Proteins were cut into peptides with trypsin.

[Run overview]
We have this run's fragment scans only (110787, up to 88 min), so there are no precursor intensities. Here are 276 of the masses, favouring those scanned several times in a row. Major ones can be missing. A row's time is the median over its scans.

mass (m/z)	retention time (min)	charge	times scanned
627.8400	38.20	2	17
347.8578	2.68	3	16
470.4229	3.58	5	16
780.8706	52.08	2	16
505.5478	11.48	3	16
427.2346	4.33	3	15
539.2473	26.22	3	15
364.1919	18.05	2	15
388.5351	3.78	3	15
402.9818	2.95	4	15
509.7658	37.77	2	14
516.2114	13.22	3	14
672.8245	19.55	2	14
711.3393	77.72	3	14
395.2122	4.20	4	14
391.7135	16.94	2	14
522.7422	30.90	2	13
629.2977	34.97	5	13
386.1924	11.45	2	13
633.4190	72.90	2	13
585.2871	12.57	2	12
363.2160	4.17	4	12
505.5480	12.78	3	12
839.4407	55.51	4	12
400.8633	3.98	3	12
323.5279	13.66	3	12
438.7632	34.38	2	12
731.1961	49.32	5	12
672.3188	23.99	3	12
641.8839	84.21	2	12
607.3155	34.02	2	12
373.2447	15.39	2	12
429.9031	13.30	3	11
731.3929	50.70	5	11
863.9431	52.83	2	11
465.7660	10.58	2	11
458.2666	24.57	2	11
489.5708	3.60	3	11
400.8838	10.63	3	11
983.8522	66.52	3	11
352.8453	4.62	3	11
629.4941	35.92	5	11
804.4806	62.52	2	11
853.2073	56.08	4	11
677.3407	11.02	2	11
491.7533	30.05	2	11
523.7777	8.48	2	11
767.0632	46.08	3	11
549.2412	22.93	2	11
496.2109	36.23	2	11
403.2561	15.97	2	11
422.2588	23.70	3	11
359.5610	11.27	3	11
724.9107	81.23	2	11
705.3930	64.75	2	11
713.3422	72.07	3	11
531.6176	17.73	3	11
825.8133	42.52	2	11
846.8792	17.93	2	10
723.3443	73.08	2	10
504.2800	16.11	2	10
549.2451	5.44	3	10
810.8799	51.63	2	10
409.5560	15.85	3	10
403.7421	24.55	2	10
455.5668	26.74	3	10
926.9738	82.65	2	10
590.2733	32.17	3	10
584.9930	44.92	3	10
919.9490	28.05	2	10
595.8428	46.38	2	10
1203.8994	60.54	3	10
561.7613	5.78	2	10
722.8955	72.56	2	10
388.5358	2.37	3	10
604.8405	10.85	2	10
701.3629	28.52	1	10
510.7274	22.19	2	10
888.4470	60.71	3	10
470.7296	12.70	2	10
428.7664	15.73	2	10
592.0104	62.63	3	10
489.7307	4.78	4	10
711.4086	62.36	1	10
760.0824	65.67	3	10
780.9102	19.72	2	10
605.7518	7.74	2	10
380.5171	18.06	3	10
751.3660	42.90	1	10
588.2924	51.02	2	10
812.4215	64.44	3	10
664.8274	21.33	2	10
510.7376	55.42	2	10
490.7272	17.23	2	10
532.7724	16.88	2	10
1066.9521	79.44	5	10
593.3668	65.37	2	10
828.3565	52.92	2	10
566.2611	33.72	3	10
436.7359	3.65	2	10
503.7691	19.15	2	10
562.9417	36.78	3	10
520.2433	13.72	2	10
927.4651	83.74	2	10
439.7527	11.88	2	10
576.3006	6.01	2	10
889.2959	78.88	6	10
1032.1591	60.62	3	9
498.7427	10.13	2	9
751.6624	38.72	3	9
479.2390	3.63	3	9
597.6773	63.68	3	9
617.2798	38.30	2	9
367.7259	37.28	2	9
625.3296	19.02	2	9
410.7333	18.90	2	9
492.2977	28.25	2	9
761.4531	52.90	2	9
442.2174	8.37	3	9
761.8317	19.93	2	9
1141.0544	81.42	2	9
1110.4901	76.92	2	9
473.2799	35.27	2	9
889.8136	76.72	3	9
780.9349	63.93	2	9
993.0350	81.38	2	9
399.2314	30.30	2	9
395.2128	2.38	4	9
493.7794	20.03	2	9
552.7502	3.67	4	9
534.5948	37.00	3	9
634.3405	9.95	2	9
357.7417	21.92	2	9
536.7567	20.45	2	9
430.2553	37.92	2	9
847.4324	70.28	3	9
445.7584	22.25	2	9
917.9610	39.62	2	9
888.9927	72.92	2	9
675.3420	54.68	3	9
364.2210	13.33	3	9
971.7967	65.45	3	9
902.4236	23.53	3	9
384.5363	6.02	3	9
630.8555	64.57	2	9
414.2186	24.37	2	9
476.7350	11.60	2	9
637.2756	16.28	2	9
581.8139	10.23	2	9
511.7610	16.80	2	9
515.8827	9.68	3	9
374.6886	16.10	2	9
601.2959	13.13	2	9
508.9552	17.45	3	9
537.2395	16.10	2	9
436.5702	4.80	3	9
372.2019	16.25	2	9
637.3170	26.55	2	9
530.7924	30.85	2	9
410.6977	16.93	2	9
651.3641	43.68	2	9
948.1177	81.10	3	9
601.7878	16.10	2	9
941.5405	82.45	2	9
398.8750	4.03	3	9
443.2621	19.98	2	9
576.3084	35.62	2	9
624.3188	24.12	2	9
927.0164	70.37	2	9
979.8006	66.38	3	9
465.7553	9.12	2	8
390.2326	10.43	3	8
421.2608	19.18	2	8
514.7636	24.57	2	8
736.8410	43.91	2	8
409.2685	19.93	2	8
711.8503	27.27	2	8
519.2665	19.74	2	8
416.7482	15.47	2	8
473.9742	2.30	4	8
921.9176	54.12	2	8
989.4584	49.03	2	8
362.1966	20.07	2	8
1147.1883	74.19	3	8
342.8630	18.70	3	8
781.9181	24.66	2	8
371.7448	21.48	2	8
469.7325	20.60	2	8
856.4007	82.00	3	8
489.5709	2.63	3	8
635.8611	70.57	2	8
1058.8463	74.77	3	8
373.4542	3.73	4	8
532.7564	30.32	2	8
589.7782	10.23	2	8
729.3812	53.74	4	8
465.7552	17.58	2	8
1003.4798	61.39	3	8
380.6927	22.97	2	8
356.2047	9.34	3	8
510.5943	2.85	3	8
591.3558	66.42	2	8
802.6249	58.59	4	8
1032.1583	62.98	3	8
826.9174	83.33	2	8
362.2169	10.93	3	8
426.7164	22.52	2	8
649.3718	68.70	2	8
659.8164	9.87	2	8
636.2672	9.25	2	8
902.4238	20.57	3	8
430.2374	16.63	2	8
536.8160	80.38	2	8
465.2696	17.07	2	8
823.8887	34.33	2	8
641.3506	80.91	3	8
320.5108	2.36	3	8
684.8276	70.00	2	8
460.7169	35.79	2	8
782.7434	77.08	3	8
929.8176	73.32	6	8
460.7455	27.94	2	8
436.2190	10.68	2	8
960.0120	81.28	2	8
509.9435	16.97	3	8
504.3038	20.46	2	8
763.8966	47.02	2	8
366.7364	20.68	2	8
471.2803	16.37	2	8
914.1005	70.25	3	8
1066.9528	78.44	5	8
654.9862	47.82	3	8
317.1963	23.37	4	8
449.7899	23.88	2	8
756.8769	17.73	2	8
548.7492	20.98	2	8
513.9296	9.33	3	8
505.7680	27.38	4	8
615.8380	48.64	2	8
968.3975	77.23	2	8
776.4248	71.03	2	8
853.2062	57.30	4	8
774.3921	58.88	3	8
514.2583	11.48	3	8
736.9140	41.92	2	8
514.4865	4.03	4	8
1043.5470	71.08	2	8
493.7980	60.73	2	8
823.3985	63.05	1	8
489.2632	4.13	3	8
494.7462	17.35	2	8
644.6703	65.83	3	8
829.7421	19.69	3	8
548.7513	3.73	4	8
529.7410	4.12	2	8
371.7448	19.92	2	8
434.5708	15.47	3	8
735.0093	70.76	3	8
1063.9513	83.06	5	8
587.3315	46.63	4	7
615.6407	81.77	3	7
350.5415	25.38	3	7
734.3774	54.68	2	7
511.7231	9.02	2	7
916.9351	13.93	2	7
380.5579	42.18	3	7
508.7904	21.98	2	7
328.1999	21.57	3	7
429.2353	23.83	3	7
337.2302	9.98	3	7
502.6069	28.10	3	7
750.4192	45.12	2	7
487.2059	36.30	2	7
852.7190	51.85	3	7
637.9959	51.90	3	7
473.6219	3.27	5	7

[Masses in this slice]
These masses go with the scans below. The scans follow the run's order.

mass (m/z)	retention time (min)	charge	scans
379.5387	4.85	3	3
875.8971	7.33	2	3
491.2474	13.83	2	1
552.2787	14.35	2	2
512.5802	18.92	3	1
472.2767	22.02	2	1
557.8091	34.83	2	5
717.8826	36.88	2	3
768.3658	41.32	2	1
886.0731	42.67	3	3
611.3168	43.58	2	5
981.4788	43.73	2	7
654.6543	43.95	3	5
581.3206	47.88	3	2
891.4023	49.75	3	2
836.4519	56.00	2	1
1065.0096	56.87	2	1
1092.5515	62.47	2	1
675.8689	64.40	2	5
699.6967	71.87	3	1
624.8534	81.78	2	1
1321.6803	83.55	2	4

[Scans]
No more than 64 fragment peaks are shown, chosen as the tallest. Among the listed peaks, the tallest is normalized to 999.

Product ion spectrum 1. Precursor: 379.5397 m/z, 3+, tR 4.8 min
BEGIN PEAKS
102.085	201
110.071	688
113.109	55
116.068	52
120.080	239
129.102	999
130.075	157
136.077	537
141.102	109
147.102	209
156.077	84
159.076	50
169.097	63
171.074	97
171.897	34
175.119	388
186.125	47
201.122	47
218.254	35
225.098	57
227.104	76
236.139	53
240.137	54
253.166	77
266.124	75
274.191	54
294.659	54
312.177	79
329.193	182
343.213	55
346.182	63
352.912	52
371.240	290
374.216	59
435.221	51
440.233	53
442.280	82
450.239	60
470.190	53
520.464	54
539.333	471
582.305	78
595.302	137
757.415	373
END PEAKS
Interpreted peaks:
mz,ion
175.119,y1
186.125,y3++
227.104,b2
274.191,y2
371.240,y3
442.280,y4
470.190,b4
539.333,y5
Plausible peptides: {"PENEKPAPVR": "very strong, 99%"}

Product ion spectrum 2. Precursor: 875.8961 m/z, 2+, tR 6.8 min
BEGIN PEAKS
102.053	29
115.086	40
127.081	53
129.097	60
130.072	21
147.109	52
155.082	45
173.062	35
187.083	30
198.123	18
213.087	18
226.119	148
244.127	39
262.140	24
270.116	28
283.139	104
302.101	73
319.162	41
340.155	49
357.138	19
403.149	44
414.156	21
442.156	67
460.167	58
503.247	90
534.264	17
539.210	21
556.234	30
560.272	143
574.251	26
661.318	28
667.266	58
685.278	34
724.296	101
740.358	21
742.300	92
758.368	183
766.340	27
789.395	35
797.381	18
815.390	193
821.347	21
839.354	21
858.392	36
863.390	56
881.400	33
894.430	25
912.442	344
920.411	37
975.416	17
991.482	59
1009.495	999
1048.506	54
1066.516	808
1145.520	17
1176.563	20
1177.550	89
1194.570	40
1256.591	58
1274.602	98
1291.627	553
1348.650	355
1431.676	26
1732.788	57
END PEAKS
Interpreted peaks:
mz,ion
155.082,int GP
198.123,int PQ-CO
226.119,int PQ
244.127,y2-H2O
262.140,y2
283.139,int GPQ
302.101,b3
319.162,y3
357.138,int PSGD
403.149,b4
442.156,b5-H2O
460.167,b5
503.247,y5
534.264,int PQGPPG
539.210,b6-H2O
560.272,y6
661.318,y7
667.266,b7-H2O
685.278,b7
724.296,b8-H2O
740.358,y8-H2O
742.300,b8
758.368,y8
797.381,y9-H2O
815.390,y9
821.347,b9-H2O
839.354,b9
894.430,y10-H2O
912.442,y10
975.416,b11-H2O
991.482,y11-H2O
1009.495,y11
1048.506,y12-H2O
1066.516,y12
1176.563,y13-H2O
1177.550,y13-NH3
1194.570,y13
1274.602,y14-NH3
1291.627,y14
1348.650,y15
1431.676,y16-H2O
Plausible peptides: {"N[+0.9840]GETGPQGPPGPTGPSGDK": "very strong, 98%"}

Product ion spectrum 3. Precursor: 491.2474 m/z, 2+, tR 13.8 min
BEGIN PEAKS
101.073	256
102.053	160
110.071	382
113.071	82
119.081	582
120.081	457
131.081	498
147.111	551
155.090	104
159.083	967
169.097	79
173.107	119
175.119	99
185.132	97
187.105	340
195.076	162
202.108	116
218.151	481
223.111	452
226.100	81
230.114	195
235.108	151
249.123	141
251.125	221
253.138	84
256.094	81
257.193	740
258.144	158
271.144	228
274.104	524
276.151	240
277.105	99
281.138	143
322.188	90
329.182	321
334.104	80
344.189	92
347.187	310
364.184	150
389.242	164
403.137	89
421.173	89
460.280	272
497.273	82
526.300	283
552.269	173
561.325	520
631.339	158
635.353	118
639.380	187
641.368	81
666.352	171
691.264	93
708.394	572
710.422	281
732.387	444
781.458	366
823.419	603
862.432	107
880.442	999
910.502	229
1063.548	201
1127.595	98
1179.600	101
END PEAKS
Interpreted peaks:
mz,ion
120.081,Imm-F
131.081,a2
147.111,y1
218.151,y2
256.094,b3-H2O
274.104,b3
329.182,y3-H2O
421.173,b4
460.280,y4
561.325,y5
708.394,y6
823.419,y7
862.432,y8-H2O
880.442,y8
Plausible peptides: {"TGDFTIEAK": "very strong, 99%"}
Likely co-fragmented peptide: TQDAM[+15.9949]EAALHLEK/3 at m/z 491.57, with b2 230.114, y3 389.242, y4 526.300, y5 639.380, y6 710.422, y7 781.458, y8 910.502

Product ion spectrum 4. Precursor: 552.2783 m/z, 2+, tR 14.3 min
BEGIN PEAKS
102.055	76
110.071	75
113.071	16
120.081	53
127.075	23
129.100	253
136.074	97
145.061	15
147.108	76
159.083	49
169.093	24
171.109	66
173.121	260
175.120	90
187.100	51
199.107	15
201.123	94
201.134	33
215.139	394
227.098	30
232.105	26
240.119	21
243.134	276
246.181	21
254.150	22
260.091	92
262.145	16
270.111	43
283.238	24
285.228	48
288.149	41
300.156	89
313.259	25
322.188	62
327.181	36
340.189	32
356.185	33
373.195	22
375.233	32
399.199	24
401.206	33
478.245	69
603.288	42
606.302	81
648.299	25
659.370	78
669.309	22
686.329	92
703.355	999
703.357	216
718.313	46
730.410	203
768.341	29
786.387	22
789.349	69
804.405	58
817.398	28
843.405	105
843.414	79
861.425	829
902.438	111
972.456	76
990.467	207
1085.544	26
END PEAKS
Interpreted peaks:
mz,ion
102.055,Imm-E
175.120,y1
199.107,int TP
201.123,int SL
215.139,a2
243.134,b2
300.156,b3
375.233,y3
401.206,b4
478.245,y4
606.302,y5
686.329,y6-NH3
703.355,y6
786.387,y7-H2O
804.405,y7
843.414,y8-H2O
861.425,y8
972.456,y9-H2O
990.467,y9
Plausible peptides: {"LEGTPQCSLR": "very strong, 99%"}

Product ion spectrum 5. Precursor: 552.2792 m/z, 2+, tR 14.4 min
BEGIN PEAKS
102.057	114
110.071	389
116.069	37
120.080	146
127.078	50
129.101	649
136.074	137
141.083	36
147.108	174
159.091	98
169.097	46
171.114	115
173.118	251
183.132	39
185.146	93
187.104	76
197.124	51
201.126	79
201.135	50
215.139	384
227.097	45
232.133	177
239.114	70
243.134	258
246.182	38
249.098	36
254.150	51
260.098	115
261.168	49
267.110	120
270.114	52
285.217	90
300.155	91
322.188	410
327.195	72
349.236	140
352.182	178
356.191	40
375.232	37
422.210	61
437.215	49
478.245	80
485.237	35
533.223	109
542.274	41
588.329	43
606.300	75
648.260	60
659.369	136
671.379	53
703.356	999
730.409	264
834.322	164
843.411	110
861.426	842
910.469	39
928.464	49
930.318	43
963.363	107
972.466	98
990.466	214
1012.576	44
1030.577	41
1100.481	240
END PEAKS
Same precursor as scan 4 and at about the same time. The peaks in common include scan 4's b2, b3, y3, y4, y5, y6, y8 and y9.
Interpreted peaks:
mz,ion
215.139,a2
243.134,b2
300.155,b3
352.182,y6++
375.232,y3
422.210,y8-H2O++
478.245,y4
606.300,y5
703.356,y6
843.411,y8-H2O
861.426,y8
972.466,y9-H2O
990.466,y9
Plausible peptides: {"LEGTPQCSLR": "very strong, 99%"}

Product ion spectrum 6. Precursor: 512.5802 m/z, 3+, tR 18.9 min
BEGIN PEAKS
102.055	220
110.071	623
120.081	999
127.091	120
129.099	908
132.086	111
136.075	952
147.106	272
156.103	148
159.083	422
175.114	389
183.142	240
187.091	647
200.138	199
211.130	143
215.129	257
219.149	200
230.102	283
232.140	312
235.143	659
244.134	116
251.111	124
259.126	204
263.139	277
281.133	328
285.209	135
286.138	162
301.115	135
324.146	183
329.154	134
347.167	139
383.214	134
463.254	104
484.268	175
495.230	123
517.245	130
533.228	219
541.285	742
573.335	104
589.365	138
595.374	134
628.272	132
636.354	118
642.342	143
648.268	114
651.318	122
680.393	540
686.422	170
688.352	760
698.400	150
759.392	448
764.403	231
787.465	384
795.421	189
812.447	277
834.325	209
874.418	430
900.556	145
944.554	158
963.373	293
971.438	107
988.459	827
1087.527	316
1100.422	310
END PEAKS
Interpreted peaks:
mz,ion
110.071,Imm-H
120.081,Imm-F
136.075,Imm-Y
286.138,b3
301.115,int NDA
383.214,y3
484.268,y4
541.285,y5
688.352,y6
759.392,y7
874.418,y8
971.438,y9-NH3
988.459,y9
1087.527,y10
Plausible peptides: {"ADVYVNDAFGTAHR": "very strong, 99%"}

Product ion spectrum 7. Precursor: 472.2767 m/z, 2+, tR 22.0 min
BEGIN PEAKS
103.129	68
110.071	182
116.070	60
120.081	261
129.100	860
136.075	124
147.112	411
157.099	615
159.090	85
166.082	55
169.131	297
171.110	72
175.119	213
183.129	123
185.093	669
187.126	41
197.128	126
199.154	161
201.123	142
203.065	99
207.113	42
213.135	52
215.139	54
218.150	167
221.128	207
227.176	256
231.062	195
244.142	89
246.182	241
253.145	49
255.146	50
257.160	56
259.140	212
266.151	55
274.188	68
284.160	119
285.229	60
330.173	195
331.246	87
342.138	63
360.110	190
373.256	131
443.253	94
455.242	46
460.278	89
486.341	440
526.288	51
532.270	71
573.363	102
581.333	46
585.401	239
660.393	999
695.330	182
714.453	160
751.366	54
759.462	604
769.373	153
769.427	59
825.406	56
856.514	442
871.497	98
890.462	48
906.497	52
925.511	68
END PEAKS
Interpreted peaks:
mz,ion
147.112,y1
157.099,a2
185.093,b2
201.123,y2-NH3
218.150,y2
266.151,b3-H2O
284.160,b3
443.253,y4-NH3
460.278,y4
526.288,int PVSLE
573.363,y5
660.393,y6
759.462,y7
856.514,y8
Plausible peptides: {"SPVSLEIAK": "very strong, 99%"}

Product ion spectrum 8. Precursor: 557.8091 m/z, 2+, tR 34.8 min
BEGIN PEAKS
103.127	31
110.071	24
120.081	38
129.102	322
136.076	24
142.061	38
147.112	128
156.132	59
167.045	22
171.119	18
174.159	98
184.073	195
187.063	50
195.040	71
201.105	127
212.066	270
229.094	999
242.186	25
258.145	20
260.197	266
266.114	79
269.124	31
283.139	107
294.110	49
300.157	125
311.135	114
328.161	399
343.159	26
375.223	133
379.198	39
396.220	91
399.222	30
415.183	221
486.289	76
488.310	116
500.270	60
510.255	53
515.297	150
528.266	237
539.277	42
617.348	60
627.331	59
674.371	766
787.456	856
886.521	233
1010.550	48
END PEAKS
Interpreted peaks:
mz,ion
129.102,y1-H2O
147.112,y1
212.066,b2-NH3
229.094,b2
242.186,y2-H2O
260.197,y2
300.157,int IGE
311.135,b3-NH3
328.161,b3
375.223,y3
399.222,int VIGE
415.183,int GEID
488.310,y4
617.348,y5
674.371,y6
787.456,y7
886.521,y8
Plausible peptides: {"NNVIGEIDIK": "very strong, 99%"}

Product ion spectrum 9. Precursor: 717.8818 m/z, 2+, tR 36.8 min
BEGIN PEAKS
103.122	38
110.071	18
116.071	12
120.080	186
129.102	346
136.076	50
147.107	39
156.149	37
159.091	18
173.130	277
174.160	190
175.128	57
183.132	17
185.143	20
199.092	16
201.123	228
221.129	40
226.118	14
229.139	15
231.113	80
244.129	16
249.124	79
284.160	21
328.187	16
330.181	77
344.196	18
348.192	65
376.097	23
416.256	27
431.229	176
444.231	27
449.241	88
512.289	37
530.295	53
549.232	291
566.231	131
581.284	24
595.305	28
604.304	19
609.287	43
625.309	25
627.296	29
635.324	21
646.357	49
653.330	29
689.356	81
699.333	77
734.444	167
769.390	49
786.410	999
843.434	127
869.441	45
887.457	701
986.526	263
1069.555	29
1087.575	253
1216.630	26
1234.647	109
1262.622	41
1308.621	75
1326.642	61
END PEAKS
Interpreted peaks:
mz,ion
120.080,Imm-F
173.130,a2
201.123,b2
221.129,int FT-CO
231.113,int FT-H2O
249.124,int FT
330.181,b3-H2O
348.192,b3
431.229,b4-H2O
444.231,y8++
449.241,b4
530.295,b5-H2O
689.356,y6
769.390,y7-NH3
786.410,y7
869.441,y8-H2O
887.457,y8
986.526,y9
1069.555,y10-H2O
1087.575,y10
1216.630,y11-H2O
1234.647,y11
Plausible peptides: {"SIFTVTPGSEQIR": "moderate, 80%", "SLFTVTPGSEQIR": "very weak, 15%"}
I/L variants: identical fragment masses.

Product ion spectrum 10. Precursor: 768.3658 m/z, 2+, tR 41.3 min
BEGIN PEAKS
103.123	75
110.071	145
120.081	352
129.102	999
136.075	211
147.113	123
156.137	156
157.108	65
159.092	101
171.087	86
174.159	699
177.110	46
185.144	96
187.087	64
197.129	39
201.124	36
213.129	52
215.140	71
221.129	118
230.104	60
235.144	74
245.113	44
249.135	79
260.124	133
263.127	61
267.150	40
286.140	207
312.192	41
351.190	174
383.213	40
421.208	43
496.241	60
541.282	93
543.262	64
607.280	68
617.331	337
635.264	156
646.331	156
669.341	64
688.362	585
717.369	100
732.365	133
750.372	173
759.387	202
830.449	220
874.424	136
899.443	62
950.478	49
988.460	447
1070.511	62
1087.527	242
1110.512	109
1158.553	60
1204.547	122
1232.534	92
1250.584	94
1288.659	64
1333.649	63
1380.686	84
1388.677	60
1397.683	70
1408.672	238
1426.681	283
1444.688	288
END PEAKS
Same neutral mass as scan 6, at another charge, but 22 min later. Shared peaks include that scan's b3, y3, y5, y6, y7, y8, y9 and y10.
Interpreted peaks:
mz,ion
110.071,Imm-H
120.081,Imm-F
136.075,Imm-Y
157.108,y1-H2O
286.140,b3
383.213,y3
541.282,y5
688.362,y6
759.387,y7
874.424,y8
988.460,y9
1070.511,y10-NH3
1087.527,y10
1250.584,y11
Plausible peptides: {"ADVYVNDAFGTAHR": "very strong, 99%"}

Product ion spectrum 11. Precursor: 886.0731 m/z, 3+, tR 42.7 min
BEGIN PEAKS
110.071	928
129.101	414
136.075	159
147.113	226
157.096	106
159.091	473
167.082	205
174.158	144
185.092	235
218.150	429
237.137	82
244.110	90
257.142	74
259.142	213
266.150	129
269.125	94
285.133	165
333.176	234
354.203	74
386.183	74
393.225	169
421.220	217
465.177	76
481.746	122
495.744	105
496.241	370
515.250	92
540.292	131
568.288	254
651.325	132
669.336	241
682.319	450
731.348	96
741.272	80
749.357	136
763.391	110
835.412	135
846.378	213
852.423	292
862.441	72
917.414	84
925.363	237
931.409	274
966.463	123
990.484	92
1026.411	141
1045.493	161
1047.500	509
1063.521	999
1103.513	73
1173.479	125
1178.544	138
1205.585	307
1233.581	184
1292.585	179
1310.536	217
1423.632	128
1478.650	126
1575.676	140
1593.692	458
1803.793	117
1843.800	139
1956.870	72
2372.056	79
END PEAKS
Interpreted peaks:
mz,ion
110.071,Imm-H
129.101,y1-H2O
136.075,Imm-Y
147.113,y1
157.096,a2
159.091,Imm-W
167.082,b2-H2O
185.092,b2
218.150,y2
244.110,int GW
257.142,int HF-CO
266.150,b3-H2O
269.125,int PNG
285.133,int HF
333.176,y3
386.183,int HFT
393.225,a4
421.220,b4
465.177,int WYD
495.744,b9++
496.241,y4
515.250,b10-H2O++
540.292,a5
568.288,b5
651.325,b6-H2O
669.336,b6
682.319,y5
731.348,int PNGLWY
835.412,b8-H2O
852.423,y7
931.409,b17++
966.463,y8
990.484,b9
1047.500,b10
1063.521,y9
1178.544,y10
1205.585,a11
1233.581,b11
1292.585,y11
1423.632,y12
1575.676,b14-H2O
1593.692,b14
1803.793,y15
1843.800,b17-H2O
1956.870,b18-H2O
Plausible peptides: {"PSVHFTPSHGWMNDPNGLWYDAK": "very strong, 99%"}

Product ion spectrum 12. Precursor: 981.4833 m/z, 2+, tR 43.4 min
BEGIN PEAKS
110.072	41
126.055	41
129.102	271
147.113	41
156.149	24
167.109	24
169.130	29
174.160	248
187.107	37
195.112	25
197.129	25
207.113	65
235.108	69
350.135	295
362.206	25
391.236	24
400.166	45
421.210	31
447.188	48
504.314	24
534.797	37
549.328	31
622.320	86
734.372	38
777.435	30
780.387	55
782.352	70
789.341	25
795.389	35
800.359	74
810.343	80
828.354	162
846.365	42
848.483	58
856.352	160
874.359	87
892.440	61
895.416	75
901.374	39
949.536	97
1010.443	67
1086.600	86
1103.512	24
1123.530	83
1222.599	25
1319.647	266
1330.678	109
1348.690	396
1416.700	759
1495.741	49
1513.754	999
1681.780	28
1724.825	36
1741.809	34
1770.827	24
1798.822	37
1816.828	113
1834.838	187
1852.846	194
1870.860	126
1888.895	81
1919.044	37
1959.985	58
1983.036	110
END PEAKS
Interpreted peaks:
mz,ion
129.102,y1-H2O
147.113,y1
195.112,int PP
197.129,int VP
207.113,a2
235.108,b2
350.135,b3
362.206,y3
391.236,int VPPP
622.320,y5
780.387,y7
895.416,y8
1010.443,y9
1123.530,y10
1222.599,y11
1319.647,y12
1416.700,y13
1495.741,y14-H2O
1513.754,y14
1798.822,b17-NH3
Plausible peptides: {"SFDVPPPVIDDASPYSQK": "strong, 90%"}

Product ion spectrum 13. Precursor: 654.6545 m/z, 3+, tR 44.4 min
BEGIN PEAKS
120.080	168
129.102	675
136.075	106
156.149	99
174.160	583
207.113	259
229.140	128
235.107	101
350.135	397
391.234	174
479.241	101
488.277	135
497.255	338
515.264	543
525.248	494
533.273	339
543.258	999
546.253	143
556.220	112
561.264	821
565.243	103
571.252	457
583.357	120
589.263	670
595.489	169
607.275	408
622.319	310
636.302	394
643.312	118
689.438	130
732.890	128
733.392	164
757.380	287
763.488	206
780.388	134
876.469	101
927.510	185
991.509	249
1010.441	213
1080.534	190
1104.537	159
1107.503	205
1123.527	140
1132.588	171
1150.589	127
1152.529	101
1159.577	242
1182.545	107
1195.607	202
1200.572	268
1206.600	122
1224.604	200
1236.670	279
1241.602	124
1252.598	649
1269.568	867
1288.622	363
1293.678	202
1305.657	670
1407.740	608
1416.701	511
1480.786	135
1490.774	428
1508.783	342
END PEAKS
The same neutral mass as scan 12, in a different charge state. The peaks in common include that scan's b2, b3, y5, y7, y9, y10 and y13.
Interpreted peaks:
mz,ion
120.080,Imm-F
129.102,y1-H2O
136.075,Imm-Y
207.113,a2
235.107,b2
350.135,b3
546.253,b5
622.319,y5
643.312,b6
757.380,y14++
780.388,y7
1010.441,y9
1123.527,y10
1416.701,y13
Plausible peptides: {"SFDVPPPVIDDASPYSQK": "very strong, 99%"}

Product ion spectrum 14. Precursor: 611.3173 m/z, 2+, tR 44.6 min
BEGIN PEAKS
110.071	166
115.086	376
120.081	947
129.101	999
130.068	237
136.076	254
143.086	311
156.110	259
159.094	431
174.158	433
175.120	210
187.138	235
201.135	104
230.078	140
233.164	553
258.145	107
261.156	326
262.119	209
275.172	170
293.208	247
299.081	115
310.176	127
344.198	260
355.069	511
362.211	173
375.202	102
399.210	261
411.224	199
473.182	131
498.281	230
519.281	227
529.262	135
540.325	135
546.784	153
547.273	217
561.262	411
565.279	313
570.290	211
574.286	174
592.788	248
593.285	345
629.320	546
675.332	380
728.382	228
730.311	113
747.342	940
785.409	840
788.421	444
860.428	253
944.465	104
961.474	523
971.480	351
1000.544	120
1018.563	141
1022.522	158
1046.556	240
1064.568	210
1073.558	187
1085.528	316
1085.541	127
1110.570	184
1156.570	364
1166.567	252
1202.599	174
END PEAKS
Interpreted peaks:
mz,ion
120.081,Imm-F
129.101,y1-H2O
159.094,Imm-W
233.164,a2
258.145,y2-NH3
261.156,b2
275.172,y2
344.198,b3-H2O
362.211,b3
473.182,int WGND
561.262,y5
730.311,y6-NH3
747.342,y6
860.428,y7
961.474,y8
Plausible peptides: {"IFTIWGNDQK": "very strong, 99%"}
Likely co-fragmented peptide: AANDSFAANWGVMVSHR/3 at m/z 611.62, with y1 175.120, y3 399.210, y4 498.281, y5 629.320, y7 785.409, y9 1085.528, y10 1156.570

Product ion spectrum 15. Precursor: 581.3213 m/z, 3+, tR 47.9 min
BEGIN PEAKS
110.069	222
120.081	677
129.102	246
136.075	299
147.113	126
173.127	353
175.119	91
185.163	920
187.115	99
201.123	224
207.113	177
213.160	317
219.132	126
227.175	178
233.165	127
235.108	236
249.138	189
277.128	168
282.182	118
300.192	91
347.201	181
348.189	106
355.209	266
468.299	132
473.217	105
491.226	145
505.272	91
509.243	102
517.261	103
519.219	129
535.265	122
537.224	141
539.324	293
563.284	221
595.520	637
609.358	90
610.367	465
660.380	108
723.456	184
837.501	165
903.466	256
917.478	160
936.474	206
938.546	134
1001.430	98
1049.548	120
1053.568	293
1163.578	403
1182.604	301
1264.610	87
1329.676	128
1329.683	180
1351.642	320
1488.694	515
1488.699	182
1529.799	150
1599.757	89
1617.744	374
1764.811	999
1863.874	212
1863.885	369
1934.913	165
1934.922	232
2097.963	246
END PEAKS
Interpreted peaks:
mz,ion
110.069,Imm-H
120.081,Imm-F
129.102,y1-H2O
147.113,y1
185.163,a2
201.123,y2-NH3
213.160,b2
282.182,b3-H2O
300.192,b3
355.209,y3
468.299,y4
539.324,y5
610.367,y6
723.456,y7
837.501,y8
938.546,y9
1053.568,y10
1182.604,y11
1329.676,y12
1529.799,y14
Plausible peptides: {"LVSLFEDTNLAAIHAK": "very strong, 99%"}

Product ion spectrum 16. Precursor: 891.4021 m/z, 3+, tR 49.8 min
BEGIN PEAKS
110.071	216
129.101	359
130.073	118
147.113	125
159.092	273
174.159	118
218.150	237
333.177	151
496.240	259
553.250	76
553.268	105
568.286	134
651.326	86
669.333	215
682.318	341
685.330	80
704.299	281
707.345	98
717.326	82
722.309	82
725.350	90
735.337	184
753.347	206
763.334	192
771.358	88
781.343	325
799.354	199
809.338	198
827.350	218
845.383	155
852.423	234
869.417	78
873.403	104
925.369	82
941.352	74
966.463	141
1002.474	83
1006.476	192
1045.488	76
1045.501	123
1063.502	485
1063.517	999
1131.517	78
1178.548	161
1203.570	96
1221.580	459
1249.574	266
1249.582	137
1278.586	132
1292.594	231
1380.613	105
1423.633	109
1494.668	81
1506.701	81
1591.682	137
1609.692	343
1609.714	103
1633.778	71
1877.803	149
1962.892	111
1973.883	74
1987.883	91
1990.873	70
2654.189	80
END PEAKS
Compared with scan 11, the neutral mass is about 15.99 Da heavier. Shared peaks include that scan's y4, y5, y7, y8, y9, y10, y11 and y12. Moved by the same mass: scan 11's b9 to 1006.476, b10 to 1063.502, b11 to 1249.574, b14 to 1609.692.
Interpreted peaks:
mz,ion
110.071,Imm-H
129.101,y1-H2O
147.113,y1
159.092,Imm-W
218.150,y2
333.177,y3
496.240,y4
568.286,b5
651.326,b6-H2O
669.333,b6
682.318,y5
852.423,y7
869.417,b8
966.463,y8
1006.476,b9
1045.488,b10-H2O
1045.501,y9-H2O
1063.502,b10
1063.517,y9
1178.548,y10
1221.580,a11
1249.574,b11
1292.594,y11
1380.613,b12
1423.633,y12
1494.668,b13
1591.682,b14-H2O
1609.692,b14
1609.714,y13
1877.803,b17
1962.892,a18
1973.883,b18-NH3
1990.873,b18
Plausible peptides: {"PSVHFTP[+15.9949]SHGWMNDPNGLWYDAK": "very strong, 98%"}

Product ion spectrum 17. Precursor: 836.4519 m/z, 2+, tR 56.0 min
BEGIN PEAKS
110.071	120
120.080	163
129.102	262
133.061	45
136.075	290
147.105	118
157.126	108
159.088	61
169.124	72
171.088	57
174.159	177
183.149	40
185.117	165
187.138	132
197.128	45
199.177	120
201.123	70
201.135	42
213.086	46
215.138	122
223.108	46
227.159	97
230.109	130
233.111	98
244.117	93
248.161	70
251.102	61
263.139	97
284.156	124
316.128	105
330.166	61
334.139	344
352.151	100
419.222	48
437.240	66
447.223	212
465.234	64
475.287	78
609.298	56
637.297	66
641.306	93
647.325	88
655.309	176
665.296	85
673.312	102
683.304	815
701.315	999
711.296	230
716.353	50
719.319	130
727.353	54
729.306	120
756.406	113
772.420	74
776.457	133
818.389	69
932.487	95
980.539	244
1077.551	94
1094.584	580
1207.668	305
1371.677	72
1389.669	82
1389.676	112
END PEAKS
Interpreted peaks:
mz,ion
120.080,Imm-F
129.102,y1-H2O
136.075,Imm-Y
223.108,a2
248.161,y2
251.102,b2
334.139,b3-H2O
352.151,b3
437.240,a4
447.223,b4-H2O
465.234,b4
475.287,y4
776.457,y7
980.539,y9
1077.551,y10-NH3
1094.584,y10
1207.668,y11
Plausible peptides: {"YSTLINGFTSLNITK": "very strong, 99%"}

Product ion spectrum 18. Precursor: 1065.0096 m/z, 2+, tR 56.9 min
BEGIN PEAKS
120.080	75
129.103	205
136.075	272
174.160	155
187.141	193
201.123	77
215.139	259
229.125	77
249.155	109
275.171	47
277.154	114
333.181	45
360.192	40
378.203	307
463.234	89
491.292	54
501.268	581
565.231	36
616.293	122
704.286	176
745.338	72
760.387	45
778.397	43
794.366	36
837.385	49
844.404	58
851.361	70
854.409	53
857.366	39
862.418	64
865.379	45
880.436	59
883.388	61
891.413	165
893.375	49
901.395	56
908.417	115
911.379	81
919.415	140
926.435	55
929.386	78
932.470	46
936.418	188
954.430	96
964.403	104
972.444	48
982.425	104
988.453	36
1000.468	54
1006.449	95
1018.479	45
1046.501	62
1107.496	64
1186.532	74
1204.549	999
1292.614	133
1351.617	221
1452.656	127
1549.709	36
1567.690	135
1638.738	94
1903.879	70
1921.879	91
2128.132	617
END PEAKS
Interpreted peaks:
mz,ion
120.080,Imm-F
129.103,y1-H2O
136.075,Imm-Y
201.123,y2-NH3
215.139,b2
275.171,y3
277.154,int LY
360.192,b3-H2O
378.203,b3
491.292,b4
501.268,y5
616.293,y6
704.286,int PTNFED
745.338,y7
760.387,b7-H2O
778.397,b7
1006.449,y9
1107.496,y10
1186.532,y11-H2O
1204.549,y11
1351.617,y12
1452.656,y13
1567.690,y14
1638.738,y15
Plausible peptides: {"TLYLADTFPTNFEDPEGAK": "very strong, 99%"}

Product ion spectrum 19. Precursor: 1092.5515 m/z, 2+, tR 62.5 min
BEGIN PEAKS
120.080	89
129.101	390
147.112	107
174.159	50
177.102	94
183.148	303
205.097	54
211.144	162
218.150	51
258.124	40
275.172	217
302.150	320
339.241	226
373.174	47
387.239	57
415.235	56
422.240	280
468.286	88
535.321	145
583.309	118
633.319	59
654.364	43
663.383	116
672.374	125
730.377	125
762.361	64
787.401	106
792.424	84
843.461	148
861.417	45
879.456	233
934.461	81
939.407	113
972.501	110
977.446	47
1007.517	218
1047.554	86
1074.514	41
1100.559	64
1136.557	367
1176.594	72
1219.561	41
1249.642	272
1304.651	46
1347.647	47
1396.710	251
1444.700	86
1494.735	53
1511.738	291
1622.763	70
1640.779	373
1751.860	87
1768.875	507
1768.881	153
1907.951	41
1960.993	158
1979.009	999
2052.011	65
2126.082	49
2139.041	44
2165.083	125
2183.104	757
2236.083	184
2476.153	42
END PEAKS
Interpreted peaks:
mz,ion
120.080,Imm-F
129.101,y1-H2O
147.112,y1
177.102,a2
183.148,int PI-CO
205.097,b2
211.144,int PI
218.150,y2
275.172,y3
302.150,b3
339.241,int PIK
373.174,int KED
387.239,a4
415.235,b4
422.240,y4
535.321,y5
583.309,int PIKED
654.364,b6-H2O
663.383,y6
672.374,b6
730.377,int PIKEDF
787.401,b7
792.424,y7
879.456,y8
934.461,b8
1007.517,y9
1047.554,b9
1136.557,y10
1176.594,b10
1249.642,y11
1304.651,b11
1396.710,y12
1511.738,y13
1622.763,y14-H2O
1640.779,y14
1751.860,y15-NH3
1768.875,y15
1960.993,y17-H2O
1979.009,y17
2126.082,y18
2183.104,parent
Plausible peptides: {"GFPIKEDFLEQSEQLFGAK picked at isotope +1": "strong, 90%"}

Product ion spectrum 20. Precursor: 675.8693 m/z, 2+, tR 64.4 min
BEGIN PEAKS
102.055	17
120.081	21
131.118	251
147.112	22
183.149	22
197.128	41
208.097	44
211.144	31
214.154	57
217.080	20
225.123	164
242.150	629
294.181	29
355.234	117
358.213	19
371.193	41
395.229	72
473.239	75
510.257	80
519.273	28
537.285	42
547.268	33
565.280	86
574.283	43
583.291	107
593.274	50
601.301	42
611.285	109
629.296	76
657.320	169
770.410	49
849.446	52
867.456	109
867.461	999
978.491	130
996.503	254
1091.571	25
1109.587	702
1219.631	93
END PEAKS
Interpreted peaks:
mz,ion
102.055,Imm-E
120.081,Imm-F
147.112,y1
183.149,int PL-CO
211.144,int PL
214.154,a2
217.080,int DT
225.123,b2-NH3
242.150,b2
294.181,y2
355.234,b3
358.213,int PLF
371.193,int QLE
395.229,y3
473.239,int PLFD
510.257,y4
574.283,int PLFDT
657.320,y5
770.410,y6
849.446,y7-H2O
867.461,y7
978.491,y8-H2O
996.503,y8
1091.571,y9-H2O
1109.587,y9
1219.631,y10-H2O
Plausible peptides: {"LQLEPLFDTFK": "very strong, 99%"}

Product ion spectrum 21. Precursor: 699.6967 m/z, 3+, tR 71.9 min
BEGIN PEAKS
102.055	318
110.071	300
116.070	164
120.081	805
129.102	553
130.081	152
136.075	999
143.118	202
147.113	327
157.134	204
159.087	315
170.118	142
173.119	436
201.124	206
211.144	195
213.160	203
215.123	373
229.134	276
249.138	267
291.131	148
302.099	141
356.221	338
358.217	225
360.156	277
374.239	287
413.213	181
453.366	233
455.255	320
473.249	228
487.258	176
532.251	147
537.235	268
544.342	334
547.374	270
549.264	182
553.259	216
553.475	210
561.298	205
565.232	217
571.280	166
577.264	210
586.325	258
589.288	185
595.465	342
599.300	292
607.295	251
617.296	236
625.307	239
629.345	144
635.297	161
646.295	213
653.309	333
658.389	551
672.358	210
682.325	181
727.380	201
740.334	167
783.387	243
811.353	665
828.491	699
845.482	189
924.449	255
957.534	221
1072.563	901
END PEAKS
Interpreted peaks:
mz,ion
102.055,Imm-E
129.102,y1-H2O
136.075,Imm-Y
147.113,y1
302.099,int DEG
374.239,y3
413.213,int NGIQ
544.342,y5
549.264,a6
577.264,b6
586.325,y11++
658.389,y6
740.334,b7
811.353,b8
828.491,y8
924.449,b9
957.534,y9
1072.563,y10
Plausible peptides: {"YGEGGIYAIVDEGLNGIQVK picked at isotope +2": "very strong, 99%"}

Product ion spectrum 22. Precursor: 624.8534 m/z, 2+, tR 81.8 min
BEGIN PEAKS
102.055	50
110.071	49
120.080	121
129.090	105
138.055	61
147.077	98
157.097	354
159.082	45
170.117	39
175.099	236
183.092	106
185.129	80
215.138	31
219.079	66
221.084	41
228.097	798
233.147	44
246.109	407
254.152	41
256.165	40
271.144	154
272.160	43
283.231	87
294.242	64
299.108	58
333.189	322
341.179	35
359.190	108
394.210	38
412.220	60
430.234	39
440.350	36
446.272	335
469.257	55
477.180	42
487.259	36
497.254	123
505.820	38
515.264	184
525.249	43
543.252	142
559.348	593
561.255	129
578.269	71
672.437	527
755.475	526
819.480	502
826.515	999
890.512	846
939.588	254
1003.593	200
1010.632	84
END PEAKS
Interpreted peaks:
mz,ion
147.077,a2
185.129,int AL
219.079,int AM[+15.9949]
228.097,b3-H2O
246.109,b3
254.152,int SAL-H2O
256.165,int ALA
272.160,int SAL
333.189,y3
341.179,b4-H2O
359.190,b4
412.220,b5-H2O
430.234,b5
446.272,y4
559.348,y5
672.437,y6
755.475,y7-CH4SO
819.480,y7
826.515,y8-CH4SO
890.512,y8
1003.593,y9
1010.632,y10-CH4SO
Plausible peptides: {"SSALAM[+15.9949]ILLGTR": "very strong, 99%"}

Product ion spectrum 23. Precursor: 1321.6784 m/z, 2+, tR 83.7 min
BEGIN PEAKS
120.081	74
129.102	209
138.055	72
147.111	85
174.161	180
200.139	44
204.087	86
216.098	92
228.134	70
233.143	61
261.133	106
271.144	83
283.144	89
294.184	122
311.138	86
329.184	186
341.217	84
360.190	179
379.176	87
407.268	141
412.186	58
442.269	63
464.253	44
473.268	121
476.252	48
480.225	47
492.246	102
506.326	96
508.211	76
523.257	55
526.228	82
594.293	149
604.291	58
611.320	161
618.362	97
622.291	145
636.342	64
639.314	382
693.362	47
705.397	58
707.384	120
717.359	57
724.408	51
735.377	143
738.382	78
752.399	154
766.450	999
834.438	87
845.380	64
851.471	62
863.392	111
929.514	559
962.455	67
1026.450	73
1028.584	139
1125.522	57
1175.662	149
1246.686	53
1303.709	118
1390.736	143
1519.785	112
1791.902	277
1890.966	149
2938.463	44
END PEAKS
Interpreted peaks:
mz,ion
120.081,Imm-F
129.102,y1-H2O
147.111,y1
200.139,int NL-CO
216.098,int TN
228.134,int NL
283.144,a2
294.184,y2
311.138,b2
329.184,int TNL
341.217,int NLI
360.190,int VYP
407.268,y3
412.186,b3
442.269,int TNLI
492.246,int YTNL
506.326,y4
508.211,b4-H2O
523.257,int VYPY
526.228,b4
611.320,a5
622.291,b5-NH3
639.314,b5
724.408,a6
735.377,b6-NH3
752.399,b6
766.450,y6
834.438,b7-NH3
851.471,b7
929.514,y7
1028.584,y8
1175.662,y9
1246.686,y10
1303.709,y11
1390.736,y12
1519.785,y13
1791.902,y16
1890.966,y17
Plausible peptides: {"FYTNLIVGSQESGAFVYPYVIFK": "very strong, 99%"}

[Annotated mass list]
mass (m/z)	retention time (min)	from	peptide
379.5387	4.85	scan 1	PENEKPAPVR
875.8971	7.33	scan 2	N[+0.9840]GETGPQGPPGPTGPSGDK
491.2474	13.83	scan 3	TGDFTIEAK
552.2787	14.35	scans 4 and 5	LEGTPQCSLR
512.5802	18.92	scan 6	ADVYVNDAFGTAHR
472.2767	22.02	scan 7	SPVSLEIAK
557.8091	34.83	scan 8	NNVIGEIDIK
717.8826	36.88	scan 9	SIFTVTPGSEQIR (I or L uncertain)
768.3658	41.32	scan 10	ADVYVNDAFGTAHR
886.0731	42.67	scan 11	PSVHFTPSHGWMNDPNGLWYDAK
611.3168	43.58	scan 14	IFTIWGNDQK
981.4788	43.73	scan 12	SFDVPPPVIDDASPYSQK
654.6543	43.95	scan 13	SFDVPPPVIDDASPYSQK
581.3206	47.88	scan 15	LVSLFEDTNLAAIHAK
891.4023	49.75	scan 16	PSVHFTP[+15.9949]SHGWMNDPNGLWYDAK
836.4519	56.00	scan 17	YSTLINGFTSLNITK
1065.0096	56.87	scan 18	TLYLADTFPTNFEDPEGAK
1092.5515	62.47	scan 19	GFPIKEDFLEQSEQLFGAK picked at isotope +1
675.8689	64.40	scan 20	LQLEPLFDTFK
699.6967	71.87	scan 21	YGEGGIYAIVDEGLNGIQVK picked at isotope +2
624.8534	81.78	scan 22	SSALAM[+15.9949]ILLGTR
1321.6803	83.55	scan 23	FYTNLIVGSQESGAFVYPYVIFK